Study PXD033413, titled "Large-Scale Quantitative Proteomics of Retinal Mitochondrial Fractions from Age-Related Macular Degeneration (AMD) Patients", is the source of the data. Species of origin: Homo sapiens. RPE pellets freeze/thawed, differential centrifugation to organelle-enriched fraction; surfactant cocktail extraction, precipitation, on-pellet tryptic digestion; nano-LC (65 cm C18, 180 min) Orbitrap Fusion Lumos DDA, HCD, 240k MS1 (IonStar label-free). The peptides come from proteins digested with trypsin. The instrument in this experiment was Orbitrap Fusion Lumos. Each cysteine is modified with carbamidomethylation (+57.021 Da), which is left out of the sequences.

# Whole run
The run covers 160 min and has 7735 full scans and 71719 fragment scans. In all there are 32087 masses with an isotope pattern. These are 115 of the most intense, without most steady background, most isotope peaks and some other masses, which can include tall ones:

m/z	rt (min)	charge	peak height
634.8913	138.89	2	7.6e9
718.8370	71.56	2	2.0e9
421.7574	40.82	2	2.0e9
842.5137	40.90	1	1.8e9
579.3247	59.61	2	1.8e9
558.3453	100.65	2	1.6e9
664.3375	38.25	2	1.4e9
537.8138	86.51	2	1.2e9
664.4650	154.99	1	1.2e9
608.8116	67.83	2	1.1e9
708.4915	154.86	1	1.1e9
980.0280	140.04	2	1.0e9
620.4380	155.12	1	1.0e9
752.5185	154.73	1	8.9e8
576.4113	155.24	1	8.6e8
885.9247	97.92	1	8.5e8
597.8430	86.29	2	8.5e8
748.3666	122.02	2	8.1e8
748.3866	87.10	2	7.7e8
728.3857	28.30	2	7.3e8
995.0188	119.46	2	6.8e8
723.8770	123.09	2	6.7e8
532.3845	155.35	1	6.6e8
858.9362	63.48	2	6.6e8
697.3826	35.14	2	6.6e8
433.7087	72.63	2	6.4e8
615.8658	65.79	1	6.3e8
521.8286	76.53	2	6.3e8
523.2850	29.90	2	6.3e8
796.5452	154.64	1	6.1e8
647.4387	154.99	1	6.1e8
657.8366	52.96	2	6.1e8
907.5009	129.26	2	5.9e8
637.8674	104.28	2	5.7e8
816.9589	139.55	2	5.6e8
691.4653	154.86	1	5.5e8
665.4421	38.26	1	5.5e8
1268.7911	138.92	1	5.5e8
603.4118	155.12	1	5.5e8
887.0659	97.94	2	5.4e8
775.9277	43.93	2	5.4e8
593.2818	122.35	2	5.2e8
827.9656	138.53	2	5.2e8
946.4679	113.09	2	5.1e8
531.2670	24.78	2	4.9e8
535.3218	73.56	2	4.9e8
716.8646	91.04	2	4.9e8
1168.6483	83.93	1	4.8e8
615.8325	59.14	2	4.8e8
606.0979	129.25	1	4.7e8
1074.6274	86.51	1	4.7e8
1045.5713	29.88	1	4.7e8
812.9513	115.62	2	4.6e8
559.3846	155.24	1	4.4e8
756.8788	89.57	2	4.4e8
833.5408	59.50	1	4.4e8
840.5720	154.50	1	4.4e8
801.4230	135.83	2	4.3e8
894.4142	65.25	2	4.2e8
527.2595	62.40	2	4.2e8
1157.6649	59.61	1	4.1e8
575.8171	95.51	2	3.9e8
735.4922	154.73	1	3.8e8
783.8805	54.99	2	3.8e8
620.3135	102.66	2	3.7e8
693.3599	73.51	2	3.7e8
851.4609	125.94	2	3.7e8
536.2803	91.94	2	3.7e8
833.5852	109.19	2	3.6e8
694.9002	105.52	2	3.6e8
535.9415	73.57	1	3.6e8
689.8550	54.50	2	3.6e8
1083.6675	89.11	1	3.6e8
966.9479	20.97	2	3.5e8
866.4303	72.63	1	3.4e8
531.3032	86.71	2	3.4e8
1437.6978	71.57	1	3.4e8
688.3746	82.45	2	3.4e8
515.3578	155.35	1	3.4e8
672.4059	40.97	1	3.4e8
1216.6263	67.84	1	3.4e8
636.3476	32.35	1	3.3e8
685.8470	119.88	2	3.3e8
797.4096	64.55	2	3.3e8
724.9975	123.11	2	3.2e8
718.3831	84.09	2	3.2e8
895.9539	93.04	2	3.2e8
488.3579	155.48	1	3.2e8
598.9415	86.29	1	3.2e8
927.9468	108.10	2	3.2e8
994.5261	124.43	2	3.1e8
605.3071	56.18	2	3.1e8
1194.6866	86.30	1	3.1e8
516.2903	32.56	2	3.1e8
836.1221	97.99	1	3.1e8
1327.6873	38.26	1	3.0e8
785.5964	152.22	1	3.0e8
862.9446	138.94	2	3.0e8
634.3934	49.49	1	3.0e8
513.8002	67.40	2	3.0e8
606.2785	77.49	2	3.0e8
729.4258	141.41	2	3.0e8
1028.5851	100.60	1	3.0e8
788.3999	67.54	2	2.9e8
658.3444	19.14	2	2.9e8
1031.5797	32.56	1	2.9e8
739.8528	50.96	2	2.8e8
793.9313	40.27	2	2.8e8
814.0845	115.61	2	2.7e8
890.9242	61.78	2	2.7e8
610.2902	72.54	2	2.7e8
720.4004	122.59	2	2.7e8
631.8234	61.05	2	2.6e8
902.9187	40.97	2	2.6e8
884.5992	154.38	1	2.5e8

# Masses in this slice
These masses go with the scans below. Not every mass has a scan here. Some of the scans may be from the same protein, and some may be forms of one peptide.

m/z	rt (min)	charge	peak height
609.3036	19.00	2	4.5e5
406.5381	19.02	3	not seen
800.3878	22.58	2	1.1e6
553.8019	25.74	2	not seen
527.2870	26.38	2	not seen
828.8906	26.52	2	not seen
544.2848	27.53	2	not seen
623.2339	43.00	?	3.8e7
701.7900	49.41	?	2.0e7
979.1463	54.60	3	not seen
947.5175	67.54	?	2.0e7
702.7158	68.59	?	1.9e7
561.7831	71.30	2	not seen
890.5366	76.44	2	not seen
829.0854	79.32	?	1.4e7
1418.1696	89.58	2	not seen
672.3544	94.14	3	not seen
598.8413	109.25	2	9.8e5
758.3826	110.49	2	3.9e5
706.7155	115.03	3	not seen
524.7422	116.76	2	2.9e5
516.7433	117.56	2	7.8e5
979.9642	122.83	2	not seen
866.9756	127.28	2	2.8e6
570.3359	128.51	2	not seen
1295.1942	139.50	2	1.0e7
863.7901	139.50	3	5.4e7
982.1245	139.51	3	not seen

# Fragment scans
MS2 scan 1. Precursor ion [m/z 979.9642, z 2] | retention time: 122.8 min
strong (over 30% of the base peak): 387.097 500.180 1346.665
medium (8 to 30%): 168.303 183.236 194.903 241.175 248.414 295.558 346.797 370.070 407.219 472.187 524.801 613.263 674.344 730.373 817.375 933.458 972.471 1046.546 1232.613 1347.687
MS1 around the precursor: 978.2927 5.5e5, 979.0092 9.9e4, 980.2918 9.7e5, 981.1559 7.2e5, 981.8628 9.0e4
Ions assigned:
* 933.458 = y8
* 1046.546 = y9 +L
* 1232.613 = y10 +W
* 1346.665 = y11 +N
* 730.373 = y12^2 +I
* 387.097 = b3 +CN(-17.03)E
* 500.180 = b4 +I
* 613.263 = b5 +I
* 370.070 = b3-17
* 472.187 = a4
Proposed peptide: CN(-17.03)EIINWLDKNQTAEK
Chance of being right: 40%

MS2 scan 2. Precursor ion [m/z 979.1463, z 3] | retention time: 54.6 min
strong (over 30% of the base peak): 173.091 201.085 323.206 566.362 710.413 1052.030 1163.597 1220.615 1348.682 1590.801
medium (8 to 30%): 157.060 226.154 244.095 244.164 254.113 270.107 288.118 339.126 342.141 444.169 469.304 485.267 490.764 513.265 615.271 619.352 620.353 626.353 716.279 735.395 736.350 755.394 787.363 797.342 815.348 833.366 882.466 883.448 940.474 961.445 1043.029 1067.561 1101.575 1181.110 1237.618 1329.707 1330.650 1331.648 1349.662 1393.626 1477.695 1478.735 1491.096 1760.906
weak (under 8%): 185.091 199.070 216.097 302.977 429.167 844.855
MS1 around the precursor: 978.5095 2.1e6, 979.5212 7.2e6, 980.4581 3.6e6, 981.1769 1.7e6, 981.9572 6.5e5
Ions assigned:
* 244.164 = y2 +PK
* 469.304 = y4 +PK
* 566.362 = y5 +P
* 710.413 = y7 +GS
* 882.466 = y9 +GD
* 1163.597 = y12 +PSP
* 1220.615 = y13 +G
* 1348.682 = y14 +Q
* 1590.801 = y16 +LE
* 1760.906 = y18 +GI
* 1052.030 = y22^2
* 1101.575 = y23^2 +V
* 1237.618 = y27^2
* 201.085 = b2 +AE
* 288.118 = b3 +S
* 833.366 = b10
* 226.154 = y2-18
* 1330.650 = y14-18
* 1331.648 = y14-17
* 1043.029 = y22-18^2
* 270.107 = b3-18
* 444.169 = b5-18
* 716.279 = b9-18
* 815.348 = b10-18
* 173.091 = a2
* 185.091 = internal PS
* 216.097 = internal GGT
* 323.206 = internal PPK
* 513.265 = internal PSSAGI
Proposed peptide: AESSSGGGTVPSSAGILEQGPSPGDGSPPKPK
Chance of being right: 90%

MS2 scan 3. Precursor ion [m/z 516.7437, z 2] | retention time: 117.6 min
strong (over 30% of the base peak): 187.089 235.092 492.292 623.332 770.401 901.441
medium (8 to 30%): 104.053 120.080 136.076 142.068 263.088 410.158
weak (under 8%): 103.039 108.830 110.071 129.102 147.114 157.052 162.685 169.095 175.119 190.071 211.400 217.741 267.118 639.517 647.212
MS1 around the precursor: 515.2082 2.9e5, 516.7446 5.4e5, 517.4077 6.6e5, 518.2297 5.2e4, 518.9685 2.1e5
Ions assigned:
* 175.119 = y1 +R
* 492.292 = y4 +GFI
* 623.332 = y5 +M
* 770.401 = y6 +F
* 901.441 = y7 +M
* 263.088 = b2 +MM
* 410.158 = b3 +F
* 235.092 = a2
* 104.053 = immonium M
* 120.080 = immonium F
Proposed peptide: MMFMGFIR
Chance of being right: 99%

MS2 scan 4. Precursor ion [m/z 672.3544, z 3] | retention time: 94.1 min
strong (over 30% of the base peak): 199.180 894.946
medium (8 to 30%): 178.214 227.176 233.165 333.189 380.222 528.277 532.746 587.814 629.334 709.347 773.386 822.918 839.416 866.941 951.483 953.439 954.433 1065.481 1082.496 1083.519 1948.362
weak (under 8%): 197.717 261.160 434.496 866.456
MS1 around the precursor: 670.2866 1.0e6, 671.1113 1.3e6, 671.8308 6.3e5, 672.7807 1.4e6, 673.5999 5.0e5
Ions assigned:
* 333.189 = y3 +ASR
* 587.814 = y10^2
* 773.386 = y13^2 +QQD
* 822.918 = y14^2 +V
* 894.946 = y16^2 +GS
* 951.483 = y17^2 +L
* 227.176 = b2 +LL
* 199.180 = a2
Proposed peptide: LLGSVQQDLERSLQDASR
Chance of being right: 90%

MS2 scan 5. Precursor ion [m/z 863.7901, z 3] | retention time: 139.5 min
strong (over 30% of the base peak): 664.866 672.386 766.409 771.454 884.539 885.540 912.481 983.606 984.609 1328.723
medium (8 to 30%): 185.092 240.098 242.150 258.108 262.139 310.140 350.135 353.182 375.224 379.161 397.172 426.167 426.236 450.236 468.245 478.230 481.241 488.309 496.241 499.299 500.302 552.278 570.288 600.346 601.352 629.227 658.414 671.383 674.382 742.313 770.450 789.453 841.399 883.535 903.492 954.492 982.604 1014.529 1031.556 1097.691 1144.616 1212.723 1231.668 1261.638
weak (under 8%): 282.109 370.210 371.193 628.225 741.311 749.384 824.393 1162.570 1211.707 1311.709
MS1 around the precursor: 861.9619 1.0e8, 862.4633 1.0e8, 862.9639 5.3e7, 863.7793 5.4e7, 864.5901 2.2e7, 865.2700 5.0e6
Ions assigned:
* 262.139 = y2 +DK
* 375.224 = y3 +L
* 488.309 = y4 +L
* 658.414 = y6 +GL
* 789.453 = y7 +M
* 903.492 = y8 +N
* 1031.556 = y9 +Q
* 1231.668 = y11 +SL
* 1328.723 = y12 +P
* 664.866 = y12^2
* 912.481 = y17^2
* 258.108 = b2 +EQ
* 371.193 = b3 +L
* 570.288 = b5 +QA
* 766.409 = b7 +PV
* 1162.570 = b11
* 1261.638 = b12 +V
* 1014.529 = y9-17
* 1311.709 = y12-17
* 240.098 = b2-18
* 353.182 = b3-18
* 481.241 = b4-18
* 552.278 = b5-18
* 749.384 = b7-17
* 185.092 = internal PS
* 242.150 = internal QL
* 310.140 = internal PPD
* 370.210 = internal QLQ
* 397.172 = internal PPDS
* 426.236 = internal PSLQ
* 496.241 = internal PPDSV
Proposed peptide: EQLQAPVPPDSVPSLQNMGLLLDK
Chance of being right: 99%

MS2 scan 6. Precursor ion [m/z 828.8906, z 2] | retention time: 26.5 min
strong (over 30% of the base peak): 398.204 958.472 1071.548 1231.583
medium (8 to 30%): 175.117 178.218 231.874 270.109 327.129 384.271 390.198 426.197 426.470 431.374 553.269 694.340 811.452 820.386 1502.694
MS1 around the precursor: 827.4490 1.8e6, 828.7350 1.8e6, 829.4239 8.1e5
Ions assigned:
* 958.472 = y10
* 1071.548 = y11 +L
* 1231.583 = y12 +C
* 694.340 = y14^2 +GV
* 1502.694 = y15 +D
* 270.109 = b3 +GPD
* 327.129 = b4 +G
* 426.197 = b5 +V
* 398.204 = a5
* 820.386 = precursor-17^2
Proposed peptide: GPDGVCLSGGRGPQGDK
Chance of being right: 90%

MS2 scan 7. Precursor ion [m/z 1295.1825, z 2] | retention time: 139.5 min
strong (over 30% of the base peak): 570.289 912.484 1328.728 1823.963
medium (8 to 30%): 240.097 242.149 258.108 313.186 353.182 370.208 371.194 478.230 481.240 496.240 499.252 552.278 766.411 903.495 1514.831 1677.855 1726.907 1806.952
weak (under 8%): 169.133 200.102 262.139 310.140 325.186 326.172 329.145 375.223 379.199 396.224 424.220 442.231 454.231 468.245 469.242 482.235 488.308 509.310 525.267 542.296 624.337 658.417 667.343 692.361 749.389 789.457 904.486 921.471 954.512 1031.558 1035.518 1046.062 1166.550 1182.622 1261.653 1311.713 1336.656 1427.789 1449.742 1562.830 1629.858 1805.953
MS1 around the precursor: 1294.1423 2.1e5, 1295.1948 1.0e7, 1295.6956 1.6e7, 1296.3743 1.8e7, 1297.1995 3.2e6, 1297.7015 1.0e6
The same neutral mass as scan 5, at another charge and at about the same time. The peaks in common include that scan's y3, y4, y6, y7, y8, y9, y12 and y17^2.
Ions assigned:
* 262.139 = y2 +DK
* 375.223 = y3 +L
* 488.308 = y4 +L
* 658.417 = y6 +GL
* 789.457 = y7 +M
* 903.495 = y8 +N
* 1031.558 = y9 +Q
* 1328.728 = y12 +PSL
* 1427.789 = y13 +V
* 1514.831 = y14 +S
* 1629.858 = y15 +D
* 1726.907 = y16 +P
* 1823.963 = y17 +P
* 912.484 = y17^2
* 1046.062 = y20^2 +APV
* 258.108 = b2 +EQ
* 371.194 = b3 +L
* 499.252 = b4 +Q
* 570.289 = b5 +A
* 667.343 = b6 +P
* 766.411 = b7 +V
* 1261.653 = b12
* 1311.713 = y12-17
* 1805.953 = y17-18
* 1806.952 = y17-17
* 240.097 = b2-18
* 353.182 = b3-18
* 481.240 = b4-18
* 552.278 = b5-18
* 749.389 = b7-17
* 542.296 = a5
* 200.102 = internal QA
* 242.149 = internal QL
* 310.140 = internal PPD
* 313.186 = internal LQA
* 370.208 = internal QLQ
* 396.224 = internal QAPV
* 496.240 = internal PPDSV
Proposed peptide: EQLQAPVPPDSVPSLQNMGLLLDK
Chance of being right: 99%

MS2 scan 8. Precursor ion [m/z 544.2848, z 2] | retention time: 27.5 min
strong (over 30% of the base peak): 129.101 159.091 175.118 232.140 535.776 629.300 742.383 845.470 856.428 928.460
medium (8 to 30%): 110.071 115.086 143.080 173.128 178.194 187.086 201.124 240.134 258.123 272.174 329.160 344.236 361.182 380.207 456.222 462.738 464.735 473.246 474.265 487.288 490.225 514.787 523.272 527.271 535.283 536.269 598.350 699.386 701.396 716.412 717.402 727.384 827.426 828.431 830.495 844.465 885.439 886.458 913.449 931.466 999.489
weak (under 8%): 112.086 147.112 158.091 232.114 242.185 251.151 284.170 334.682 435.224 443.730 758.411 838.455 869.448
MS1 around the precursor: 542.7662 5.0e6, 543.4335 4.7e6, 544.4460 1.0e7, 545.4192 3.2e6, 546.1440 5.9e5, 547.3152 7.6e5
Ions assigned:
* 175.118 = y1 +R
* 232.140 = y2 +G
* 361.182 = y3 +E
* 490.225 = y4 +E
* 380.207 = y6^2 +IR
* 473.246 = y7^2 +W
* 143.080 = b2 +AA
* 329.160 = b3 +W
* 727.384 = b6 +IRE
* 856.428 = b7 +E
* 913.449 = b8 +G
* 158.091 = y1-17
* 629.300 = y5-17
* 742.383 = y6-17
* 928.460 = y7-17
* 464.735 = y7-17^2
* 999.489 = y8-17
* 115.086 = a2
* 699.386 = a6
* 828.431 = a7
* 535.283 = precursor-18^2
* 258.123 = internal AW
* 112.086 = immonium R-17
* 159.091 = immonium W
Proposed peptide: AAWIREEGR
Chance of being right: 99%

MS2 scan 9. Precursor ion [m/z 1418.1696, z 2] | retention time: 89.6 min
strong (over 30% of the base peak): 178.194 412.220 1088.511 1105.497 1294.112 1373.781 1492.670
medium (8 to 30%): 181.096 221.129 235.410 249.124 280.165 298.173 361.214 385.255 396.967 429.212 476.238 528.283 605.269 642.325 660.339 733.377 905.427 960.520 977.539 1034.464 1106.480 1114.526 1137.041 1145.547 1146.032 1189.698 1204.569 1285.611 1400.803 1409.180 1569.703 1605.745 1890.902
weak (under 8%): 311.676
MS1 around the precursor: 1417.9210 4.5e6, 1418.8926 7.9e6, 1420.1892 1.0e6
Ions assigned:
* 361.214 = y3 +VDK
* 476.238 = y4 +D
* 605.269 = y5 +E
* 733.377 = y6 +K
* 905.427 = y8 +GD
* 1034.464 = y9 +E
* 1105.497 = y10 +A
* 1204.569 = y11 +V
* 1492.670 = y13 +CQ
* 1605.745 = y14 +I
* 1890.902 = y17 +GEV
* 1088.511 = y20^2 +PST
* 1145.547 = y21^2 +N
* 1294.112 = y24^2 +PTV
* 249.124 = b2 +TF
* 660.339 = b6
* 1137.041 = y21-17^2
* 1285.611 = y24-17^2
* 429.212 = b4-18
* 528.283 = b5-18
* 642.325 = b6-18
* 1114.526 = b11-17
* 221.129 = a2
* 1409.180 = precursor-18^2
* 412.220 = internal PTVN
Proposed peptide: TFPTVNPSTGEVICQVAEGDKEDVDK
Chance of being right: 99%

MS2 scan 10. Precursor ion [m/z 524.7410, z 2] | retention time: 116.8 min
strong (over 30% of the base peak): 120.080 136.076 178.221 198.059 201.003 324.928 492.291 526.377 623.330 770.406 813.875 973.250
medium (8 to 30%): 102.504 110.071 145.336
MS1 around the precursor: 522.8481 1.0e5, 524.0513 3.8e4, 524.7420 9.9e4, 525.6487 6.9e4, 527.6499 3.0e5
Compared with scan 3, this peptide measures about 15.99 Da heavier. The peaks in common include scan 3's y4, y5 and y6.
Ions assigned:
* 492.291 = y4
* 623.330 = y5 +M
* 770.406 = y6 +F
* 120.080 = immonium F
Proposed peptide: M(+15.99)MFMGFIR
Chance of being right: 55%
Could also be: MM(+15.99)FMGFIR (30%)

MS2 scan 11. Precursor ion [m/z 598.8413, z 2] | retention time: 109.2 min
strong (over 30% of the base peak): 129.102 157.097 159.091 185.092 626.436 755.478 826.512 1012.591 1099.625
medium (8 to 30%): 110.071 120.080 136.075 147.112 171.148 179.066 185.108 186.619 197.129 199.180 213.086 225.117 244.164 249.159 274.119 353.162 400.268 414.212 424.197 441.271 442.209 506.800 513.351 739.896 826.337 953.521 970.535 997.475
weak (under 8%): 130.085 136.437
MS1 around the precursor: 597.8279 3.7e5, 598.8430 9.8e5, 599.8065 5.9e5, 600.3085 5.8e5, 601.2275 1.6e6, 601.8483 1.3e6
Ions assigned:
* 147.112 = y1 +K
* 244.164 = y2 +P
* 400.268 = y3 +R
* 513.351 = y4 +L
* 626.436 = y5 +L
* 755.478 = y6 +E
* 826.512 = y7 +A
* 1012.591 = y8 +W
* 506.800 = y8^2
* 1099.625 = y9 +S
* 185.092 = b2 +PS
* 442.209 = b4 +WA
* 953.521 = b8
* 129.102 = y1-18
* 130.085 = y1-17
* 353.162 = b3-18
* 424.197 = b4-18
* 157.097 = a2
* 414.212 = a4
* 274.119 = internal SW
* 159.091 = immonium W
Proposed peptide: PSWAELLRPK
Chance of being right: 99%

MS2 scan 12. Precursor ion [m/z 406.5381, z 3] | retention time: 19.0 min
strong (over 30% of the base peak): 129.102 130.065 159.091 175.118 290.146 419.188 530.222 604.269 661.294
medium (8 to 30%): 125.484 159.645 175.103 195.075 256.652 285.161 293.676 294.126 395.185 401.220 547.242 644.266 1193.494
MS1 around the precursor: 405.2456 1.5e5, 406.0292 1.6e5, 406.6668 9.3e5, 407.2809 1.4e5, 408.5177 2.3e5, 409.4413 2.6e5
Ions assigned:
* 175.118 = y1 +R
* 290.146 = y2 +D
* 419.188 = y3 +E
* 547.242 = y4 +Q
* 604.269 = y5 +G
* 661.294 = y6 +G
* 129.102 = b2^2 +KK
* 530.222 = y4-17
* 294.126 = y5-17^2
* 644.266 = y6-17
* 159.091 = immonium W
Proposed peptide: KKNWGGQEDR
Chance of being right: 99%

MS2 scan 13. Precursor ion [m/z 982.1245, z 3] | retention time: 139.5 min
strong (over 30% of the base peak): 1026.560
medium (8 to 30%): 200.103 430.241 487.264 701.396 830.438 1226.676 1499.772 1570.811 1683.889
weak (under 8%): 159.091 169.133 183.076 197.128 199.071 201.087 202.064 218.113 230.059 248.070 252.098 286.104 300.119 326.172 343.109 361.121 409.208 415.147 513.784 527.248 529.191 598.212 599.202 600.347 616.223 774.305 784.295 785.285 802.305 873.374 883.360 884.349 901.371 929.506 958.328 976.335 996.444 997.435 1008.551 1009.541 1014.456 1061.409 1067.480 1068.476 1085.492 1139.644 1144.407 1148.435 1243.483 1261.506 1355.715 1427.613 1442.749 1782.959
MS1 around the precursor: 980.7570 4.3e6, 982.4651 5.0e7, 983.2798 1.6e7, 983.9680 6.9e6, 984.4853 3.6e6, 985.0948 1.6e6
Ions assigned:
* 430.241 = y4
* 487.264 = y5 +G
* 600.347 = y6 +L
* 701.396 = y7 +T
* 830.438 = y8 +E
* 929.506 = y9 +V
* 1026.560 = y10 +P
* 513.784 = y10^2
* 1139.644 = y11 +L
* 1226.676 = y12 +S
* 1355.715 = y13 +E
* 1442.749 = y14 +S
* 1499.772 = y15 +G
* 1570.811 = y16 +A
* 1683.889 = y17 +L
* 1782.959 = y18 +V
* 201.087 = b2 +(+42.01)-AS
* 361.121 = b3 +C
* 976.335 = b9
* 1008.551 = y10-18
* 1009.541 = y10-17
* 183.076 = b2-18
* 343.109 = b3-18
* 958.328 = b9-18
* 1144.407 = b10-18
* 169.133 = internal PV-28
* 197.128 = internal PV
* 230.059 = internal SC-18
* 248.070 = internal SC
* 300.119 = internal PDS
* 326.172 = internal PVE
* 415.147 = internal PDSD
* 529.191 = internal PDSDN
* 616.223 = internal PDSDNS
* 159.091 = immonium W
Proposed peptide: (+42.01)-ASCPDSDNSWVLAGSESLPVETLGPASR
Chance of being right: 99%

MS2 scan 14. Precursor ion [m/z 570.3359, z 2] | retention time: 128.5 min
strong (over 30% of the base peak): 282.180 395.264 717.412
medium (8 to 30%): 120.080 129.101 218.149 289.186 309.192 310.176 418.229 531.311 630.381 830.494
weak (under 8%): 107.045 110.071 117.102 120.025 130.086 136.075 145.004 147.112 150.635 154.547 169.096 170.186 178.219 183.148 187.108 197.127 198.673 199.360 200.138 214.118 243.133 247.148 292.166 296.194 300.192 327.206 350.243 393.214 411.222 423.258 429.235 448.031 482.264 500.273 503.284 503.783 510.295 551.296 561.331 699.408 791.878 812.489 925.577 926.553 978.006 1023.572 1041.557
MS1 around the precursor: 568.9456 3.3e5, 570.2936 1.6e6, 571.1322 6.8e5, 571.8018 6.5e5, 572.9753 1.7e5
Ions assigned: none
Proposed peptide: unknown

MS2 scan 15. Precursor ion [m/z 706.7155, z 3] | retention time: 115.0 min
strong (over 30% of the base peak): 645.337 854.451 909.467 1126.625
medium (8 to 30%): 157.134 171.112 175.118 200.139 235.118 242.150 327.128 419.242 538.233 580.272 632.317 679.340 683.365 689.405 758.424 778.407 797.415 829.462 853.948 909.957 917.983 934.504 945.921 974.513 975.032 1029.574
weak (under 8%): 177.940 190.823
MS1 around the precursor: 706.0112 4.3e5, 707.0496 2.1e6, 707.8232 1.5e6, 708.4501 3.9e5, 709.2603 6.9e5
Ions assigned:
* 175.118 = y1 +R
* 419.242 = y3 +LM
* 645.337 = y5 +PE
* 758.424 = y6 +I
* 829.462 = y7 +A
* 1029.574 = y9 +SL
* 1126.625 = y10 +P
* 853.948 = y15^2
* 917.983 = y16^2 +Q
* 974.513 = y17^2 +I
* 171.112 = b2 +VA
* 909.467 = y16-17^2
* 235.118 = internal HP
* 242.150 = internal IQ
* 854.451 = y15^2 iso1
Proposed peptide: VAIQLNDTHPSLAIPELMR
Chance of being right: 98%
Likely also present: GM(+15.99)SLNLEPDNVGVVVFGNDK (3+), giving y5 580.272, y6 679.340, y7 778.407, y9 934.504

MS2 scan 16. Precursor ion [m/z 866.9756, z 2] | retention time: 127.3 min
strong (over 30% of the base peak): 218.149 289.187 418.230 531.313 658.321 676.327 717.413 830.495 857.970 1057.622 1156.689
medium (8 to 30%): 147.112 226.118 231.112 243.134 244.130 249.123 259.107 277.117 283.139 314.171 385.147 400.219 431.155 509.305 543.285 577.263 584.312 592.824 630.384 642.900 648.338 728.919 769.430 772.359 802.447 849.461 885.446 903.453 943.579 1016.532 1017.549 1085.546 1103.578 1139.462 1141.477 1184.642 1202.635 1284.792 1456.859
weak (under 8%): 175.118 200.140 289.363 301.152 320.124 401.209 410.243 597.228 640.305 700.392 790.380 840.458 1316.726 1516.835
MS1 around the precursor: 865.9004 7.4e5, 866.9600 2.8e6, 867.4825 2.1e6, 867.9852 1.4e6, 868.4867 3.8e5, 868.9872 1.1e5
Ions assigned:
* 147.112 = y1 +K
* 218.149 = y2 +A
* 289.187 = y3 +A
* 418.230 = y4 +E
* 531.313 = y5 +L
* 630.384 = y6 +V
* 717.413 = y7 +S
* 830.495 = y8 +L
* 943.579 = y9 +L
* 1057.622 = y10 +N
* 1156.689 = y11 +V
* 1284.792 = y12 +K
* 642.900 = y12^2
* 728.919 = y14^2 +GD
* 802.447 = y15^2 +F
* 277.117 = b2 +EF
* 577.263 = b5 +GDK
* 676.327 = b6 +V
* 790.380 = b7 +N
* 903.453 = b8 +L
* 1016.532 = b9 +L
* 1103.578 = b10 +S
* 1202.635 = b11 +V
* 200.140 = y2-18
* 400.219 = y4-18
* 700.392 = y7-17
* 259.107 = b2-18
* 431.155 = b4-18
* 658.321 = b6-18
* 772.359 = b7-18
* 885.446 = b8-18
* 543.285 = b10-18^2
* 592.824 = b11-18^2
* 249.123 = a2
* 648.338 = a6
* 857.970 = precursor-18^2
* 243.134 = internal LE
* 244.130 = internal DK
* 301.152 = internal GDK
* 314.171 = internal LEA
* 320.124 = internal FGD
Proposed peptide: EFGDKVNLLSVLEAAK
Chance of being right: 99%

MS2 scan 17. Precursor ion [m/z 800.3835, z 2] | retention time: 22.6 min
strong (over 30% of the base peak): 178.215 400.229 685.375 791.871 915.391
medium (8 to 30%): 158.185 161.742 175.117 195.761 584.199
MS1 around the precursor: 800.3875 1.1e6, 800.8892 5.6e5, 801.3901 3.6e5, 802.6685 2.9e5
Ions assigned:
* 175.117 = y1 +R
* 400.229 = y4 +PAG
* 685.375 = y6 +RE
* 915.391 = b8
* 791.871 = precursor-17^2
Proposed peptide: KNWGGQEDREPAGR
Chance of being right: 60%

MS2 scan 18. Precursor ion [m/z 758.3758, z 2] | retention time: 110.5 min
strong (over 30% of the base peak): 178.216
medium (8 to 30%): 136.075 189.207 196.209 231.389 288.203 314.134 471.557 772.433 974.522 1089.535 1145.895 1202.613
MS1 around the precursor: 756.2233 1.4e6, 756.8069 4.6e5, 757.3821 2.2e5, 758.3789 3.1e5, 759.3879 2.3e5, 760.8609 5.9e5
Ions assigned:
* 288.203 = y2 +IR
* 772.433 = y7
* 974.522 = y9 +AM
* 1089.535 = y10 +D
* 1202.613 = y11 +L
* 314.134 = b3 +SPE
Proposed peptide: SPELDAMAALNDIR
Chance of being right: 90%

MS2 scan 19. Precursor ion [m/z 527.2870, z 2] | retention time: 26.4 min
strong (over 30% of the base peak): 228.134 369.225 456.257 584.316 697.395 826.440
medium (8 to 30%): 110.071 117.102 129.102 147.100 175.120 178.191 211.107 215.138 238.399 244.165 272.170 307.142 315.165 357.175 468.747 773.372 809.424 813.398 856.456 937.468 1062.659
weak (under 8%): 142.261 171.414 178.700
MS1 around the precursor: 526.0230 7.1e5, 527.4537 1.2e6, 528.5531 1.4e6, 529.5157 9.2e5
Ions assigned:
* 175.120 = y1 +R
* 272.170 = y2 +P
* 369.225 = y3 +P
* 456.257 = y4 +S
* 584.316 = y5 +Q
* 697.395 = y6 +L
* 826.440 = y7 +E
* 228.134 = b2 +VQ
* 357.175 = b3 +E
* 809.424 = y7-17
* 937.468 = y8-17
* 468.747 = y8-18^2
* 211.107 = b2-17
Proposed peptide: VQELQSPPR
Chance of being right: 99%

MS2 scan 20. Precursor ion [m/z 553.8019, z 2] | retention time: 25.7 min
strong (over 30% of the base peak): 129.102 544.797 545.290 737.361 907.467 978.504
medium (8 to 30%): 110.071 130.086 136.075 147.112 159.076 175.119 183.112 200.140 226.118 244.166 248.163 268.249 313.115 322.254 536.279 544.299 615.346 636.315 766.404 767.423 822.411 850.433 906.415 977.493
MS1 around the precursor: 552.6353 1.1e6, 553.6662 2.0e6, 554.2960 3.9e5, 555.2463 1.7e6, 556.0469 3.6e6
Ions assigned:
* 175.119 = y1 +R
* 636.315 = y6
* 737.361 = y7 +T
* 907.467 = y9 +GI
* 978.504 = y10 +A
* 200.140 = b2 +KA
* 183.112 = b2-17
* 544.797 = precursor-18^2
* 545.290 = precursor-17^2
* 159.076 = internal SA
Proposed peptide: KAGITSAMATR
Chance of being right: 99%

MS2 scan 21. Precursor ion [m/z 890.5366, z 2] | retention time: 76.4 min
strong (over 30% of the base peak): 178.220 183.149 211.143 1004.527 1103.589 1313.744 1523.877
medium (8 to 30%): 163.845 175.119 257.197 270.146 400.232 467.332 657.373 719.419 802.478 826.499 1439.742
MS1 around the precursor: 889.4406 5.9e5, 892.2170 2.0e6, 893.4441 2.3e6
Ions assigned:
* 175.119 = y1 +R
* 802.478 = y7
* 1004.527 = y9 +SD
* 1103.589 = y10 +V
* 1313.744 = y12 +PL
* 657.373 = y12^2
* 1523.877 = y14 +PL
* 826.499 = y15^2 +K
* 257.197 = b2 +KK
* 467.332 = b4 +PL
* 183.149 = internal PL-28
* 211.143 = internal PL
Proposed peptide: KKPLPLVSDLSLVQSR
Chance of being right: 90%

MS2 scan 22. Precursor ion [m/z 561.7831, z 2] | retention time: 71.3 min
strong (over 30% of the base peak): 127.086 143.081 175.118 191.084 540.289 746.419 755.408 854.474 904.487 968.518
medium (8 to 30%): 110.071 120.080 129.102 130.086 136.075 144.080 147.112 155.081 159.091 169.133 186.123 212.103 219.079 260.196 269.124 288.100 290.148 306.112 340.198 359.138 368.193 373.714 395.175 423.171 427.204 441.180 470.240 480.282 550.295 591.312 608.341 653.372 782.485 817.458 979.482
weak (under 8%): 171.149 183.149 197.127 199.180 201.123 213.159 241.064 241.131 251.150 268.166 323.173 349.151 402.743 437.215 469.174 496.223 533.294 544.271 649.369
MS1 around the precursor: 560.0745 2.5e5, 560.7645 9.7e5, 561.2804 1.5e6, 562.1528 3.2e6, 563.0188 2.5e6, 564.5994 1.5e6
Ions assigned:
* 175.118 = y1 +R
* 290.148 = y2 +D
* 437.215 = y3 +F
* 550.295 = y4 +I
* 649.369 = y5 +V
* 746.419 = y6 +P
* 373.714 = y6^2
* 817.458 = y7 +A
* 904.487 = y8 +S
* 219.079 = b2 +SM
* 306.112 = b3 +S
* 288.100 = b3-18
* 359.138 = b4-18
* 191.084 = a2
* 268.166 = internal APV
* 120.080 = immonium F
Proposed peptide: SMSAPVIFDR
Chance of being right: 99%
Likely also present: GPNVFQGYLK (2+), giving y1 147.112, b2 155.081, y2 260.196, b3 269.124, b4 368.193, y4 480.282, y5 608.341, y6 755.408, y7 854.474, y8 968.518

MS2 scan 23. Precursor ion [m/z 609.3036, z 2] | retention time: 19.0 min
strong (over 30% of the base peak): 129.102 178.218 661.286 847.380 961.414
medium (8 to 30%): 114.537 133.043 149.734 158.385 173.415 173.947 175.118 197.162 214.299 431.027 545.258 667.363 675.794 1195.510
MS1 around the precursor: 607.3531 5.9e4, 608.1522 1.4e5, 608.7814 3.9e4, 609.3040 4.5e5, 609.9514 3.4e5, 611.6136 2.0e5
Ions assigned:
* 175.118 = y1 +R
* 661.286 = y6
* 847.380 = y7 +W
* 961.414 = y8 +N
* 545.258 = y9^2 +K
Proposed peptide: KKNWGGQEDR
Chance of being right: 99%

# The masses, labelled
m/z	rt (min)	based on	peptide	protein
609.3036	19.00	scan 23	KKNWGGQEDR	PBXIP1
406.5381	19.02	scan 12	KKNWGGQEDR	PBXIP1
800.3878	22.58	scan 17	KNWGGQEDREPAGR (uncertain)	PBXIP1, if the peptide is right
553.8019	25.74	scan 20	KAGITSAMATR	UNC13B
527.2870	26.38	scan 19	VQELQSPPR	UNC13B (or a close relative)
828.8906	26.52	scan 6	GPDGVCLSGGRGPQGDK	PBXIP1
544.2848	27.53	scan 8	AAWIREEGR	PBXIP1
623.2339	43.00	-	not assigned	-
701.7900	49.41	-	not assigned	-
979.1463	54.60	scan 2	AESSSGGGTVPSSAGILEQGPSPGDGSPPKPK	ARHGAP17
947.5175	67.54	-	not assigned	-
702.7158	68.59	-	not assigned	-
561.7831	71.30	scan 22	SMSAPVIFDR	SNX2
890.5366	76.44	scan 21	KKPLPLVSDLSLVQSR	UNC13B
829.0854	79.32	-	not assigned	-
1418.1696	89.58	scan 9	TFPTVNPSTGEVICQVAEGDKEDVDK	ALDH2
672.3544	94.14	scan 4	LLGSVQQDLERSLQDASR	PBXIP1
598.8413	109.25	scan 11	PSWAELLRPK	PBXIP1
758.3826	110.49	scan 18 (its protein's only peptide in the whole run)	SPELDAMAALNDIR	CHN1 (rests on one peptide)
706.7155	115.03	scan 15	VAIQLNDTHPSLAIPELMR	PYGM
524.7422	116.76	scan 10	M(+15.99)MFMGFIR (site uncertain)	PRXL2A
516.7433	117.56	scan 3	MMFMGFIR	PRXL2A
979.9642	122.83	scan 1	CN(-17.03)EIINWLDKNQTAEK (only a guess)	HSPA8, if the peptide is right
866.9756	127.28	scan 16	EFGDKVNLLSVLEAAK	PRXL2A
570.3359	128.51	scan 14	not assigned	-
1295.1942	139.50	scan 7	EQLQAPVPPDSVPSLQNMGLLLDK	PBXIP1
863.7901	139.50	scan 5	EQLQAPVPPDSVPSLQNMGLLLDK	PBXIP1
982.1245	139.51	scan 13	(+42.01)-ASCPDSDNSWVLAGSESLPVETLGPASR	PBXIP1

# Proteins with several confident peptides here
- Scans 3, 10 and 16: 2 peptides of Peroxiredoxin-like 2A (PRXL2A, Q9BRX8). These scans cover residues 148-155 and 202-217 of its 229 residues.
- Scans 4, 5, 6, 7, 8, 11, 12, 13 and 23: 7 peptides of Pre-B-cell leukemia transcription factor-interacting protein 1 (PBXIP1, Q96AQ6). These scans cover residues 2-29, 136-144, 251-274, 348-364, 404-421, 502-511 and 572-581 of its 731 residues. Scan 17 may belong here too.
- Scans 19, 20 and 21: 3 peptides of Protein unc-13 homolog B (UNC13B, O14795). These scans cover residues 422-448 and 907-915 of its 1591 residues. 1 of the peptides could also come from a close relative.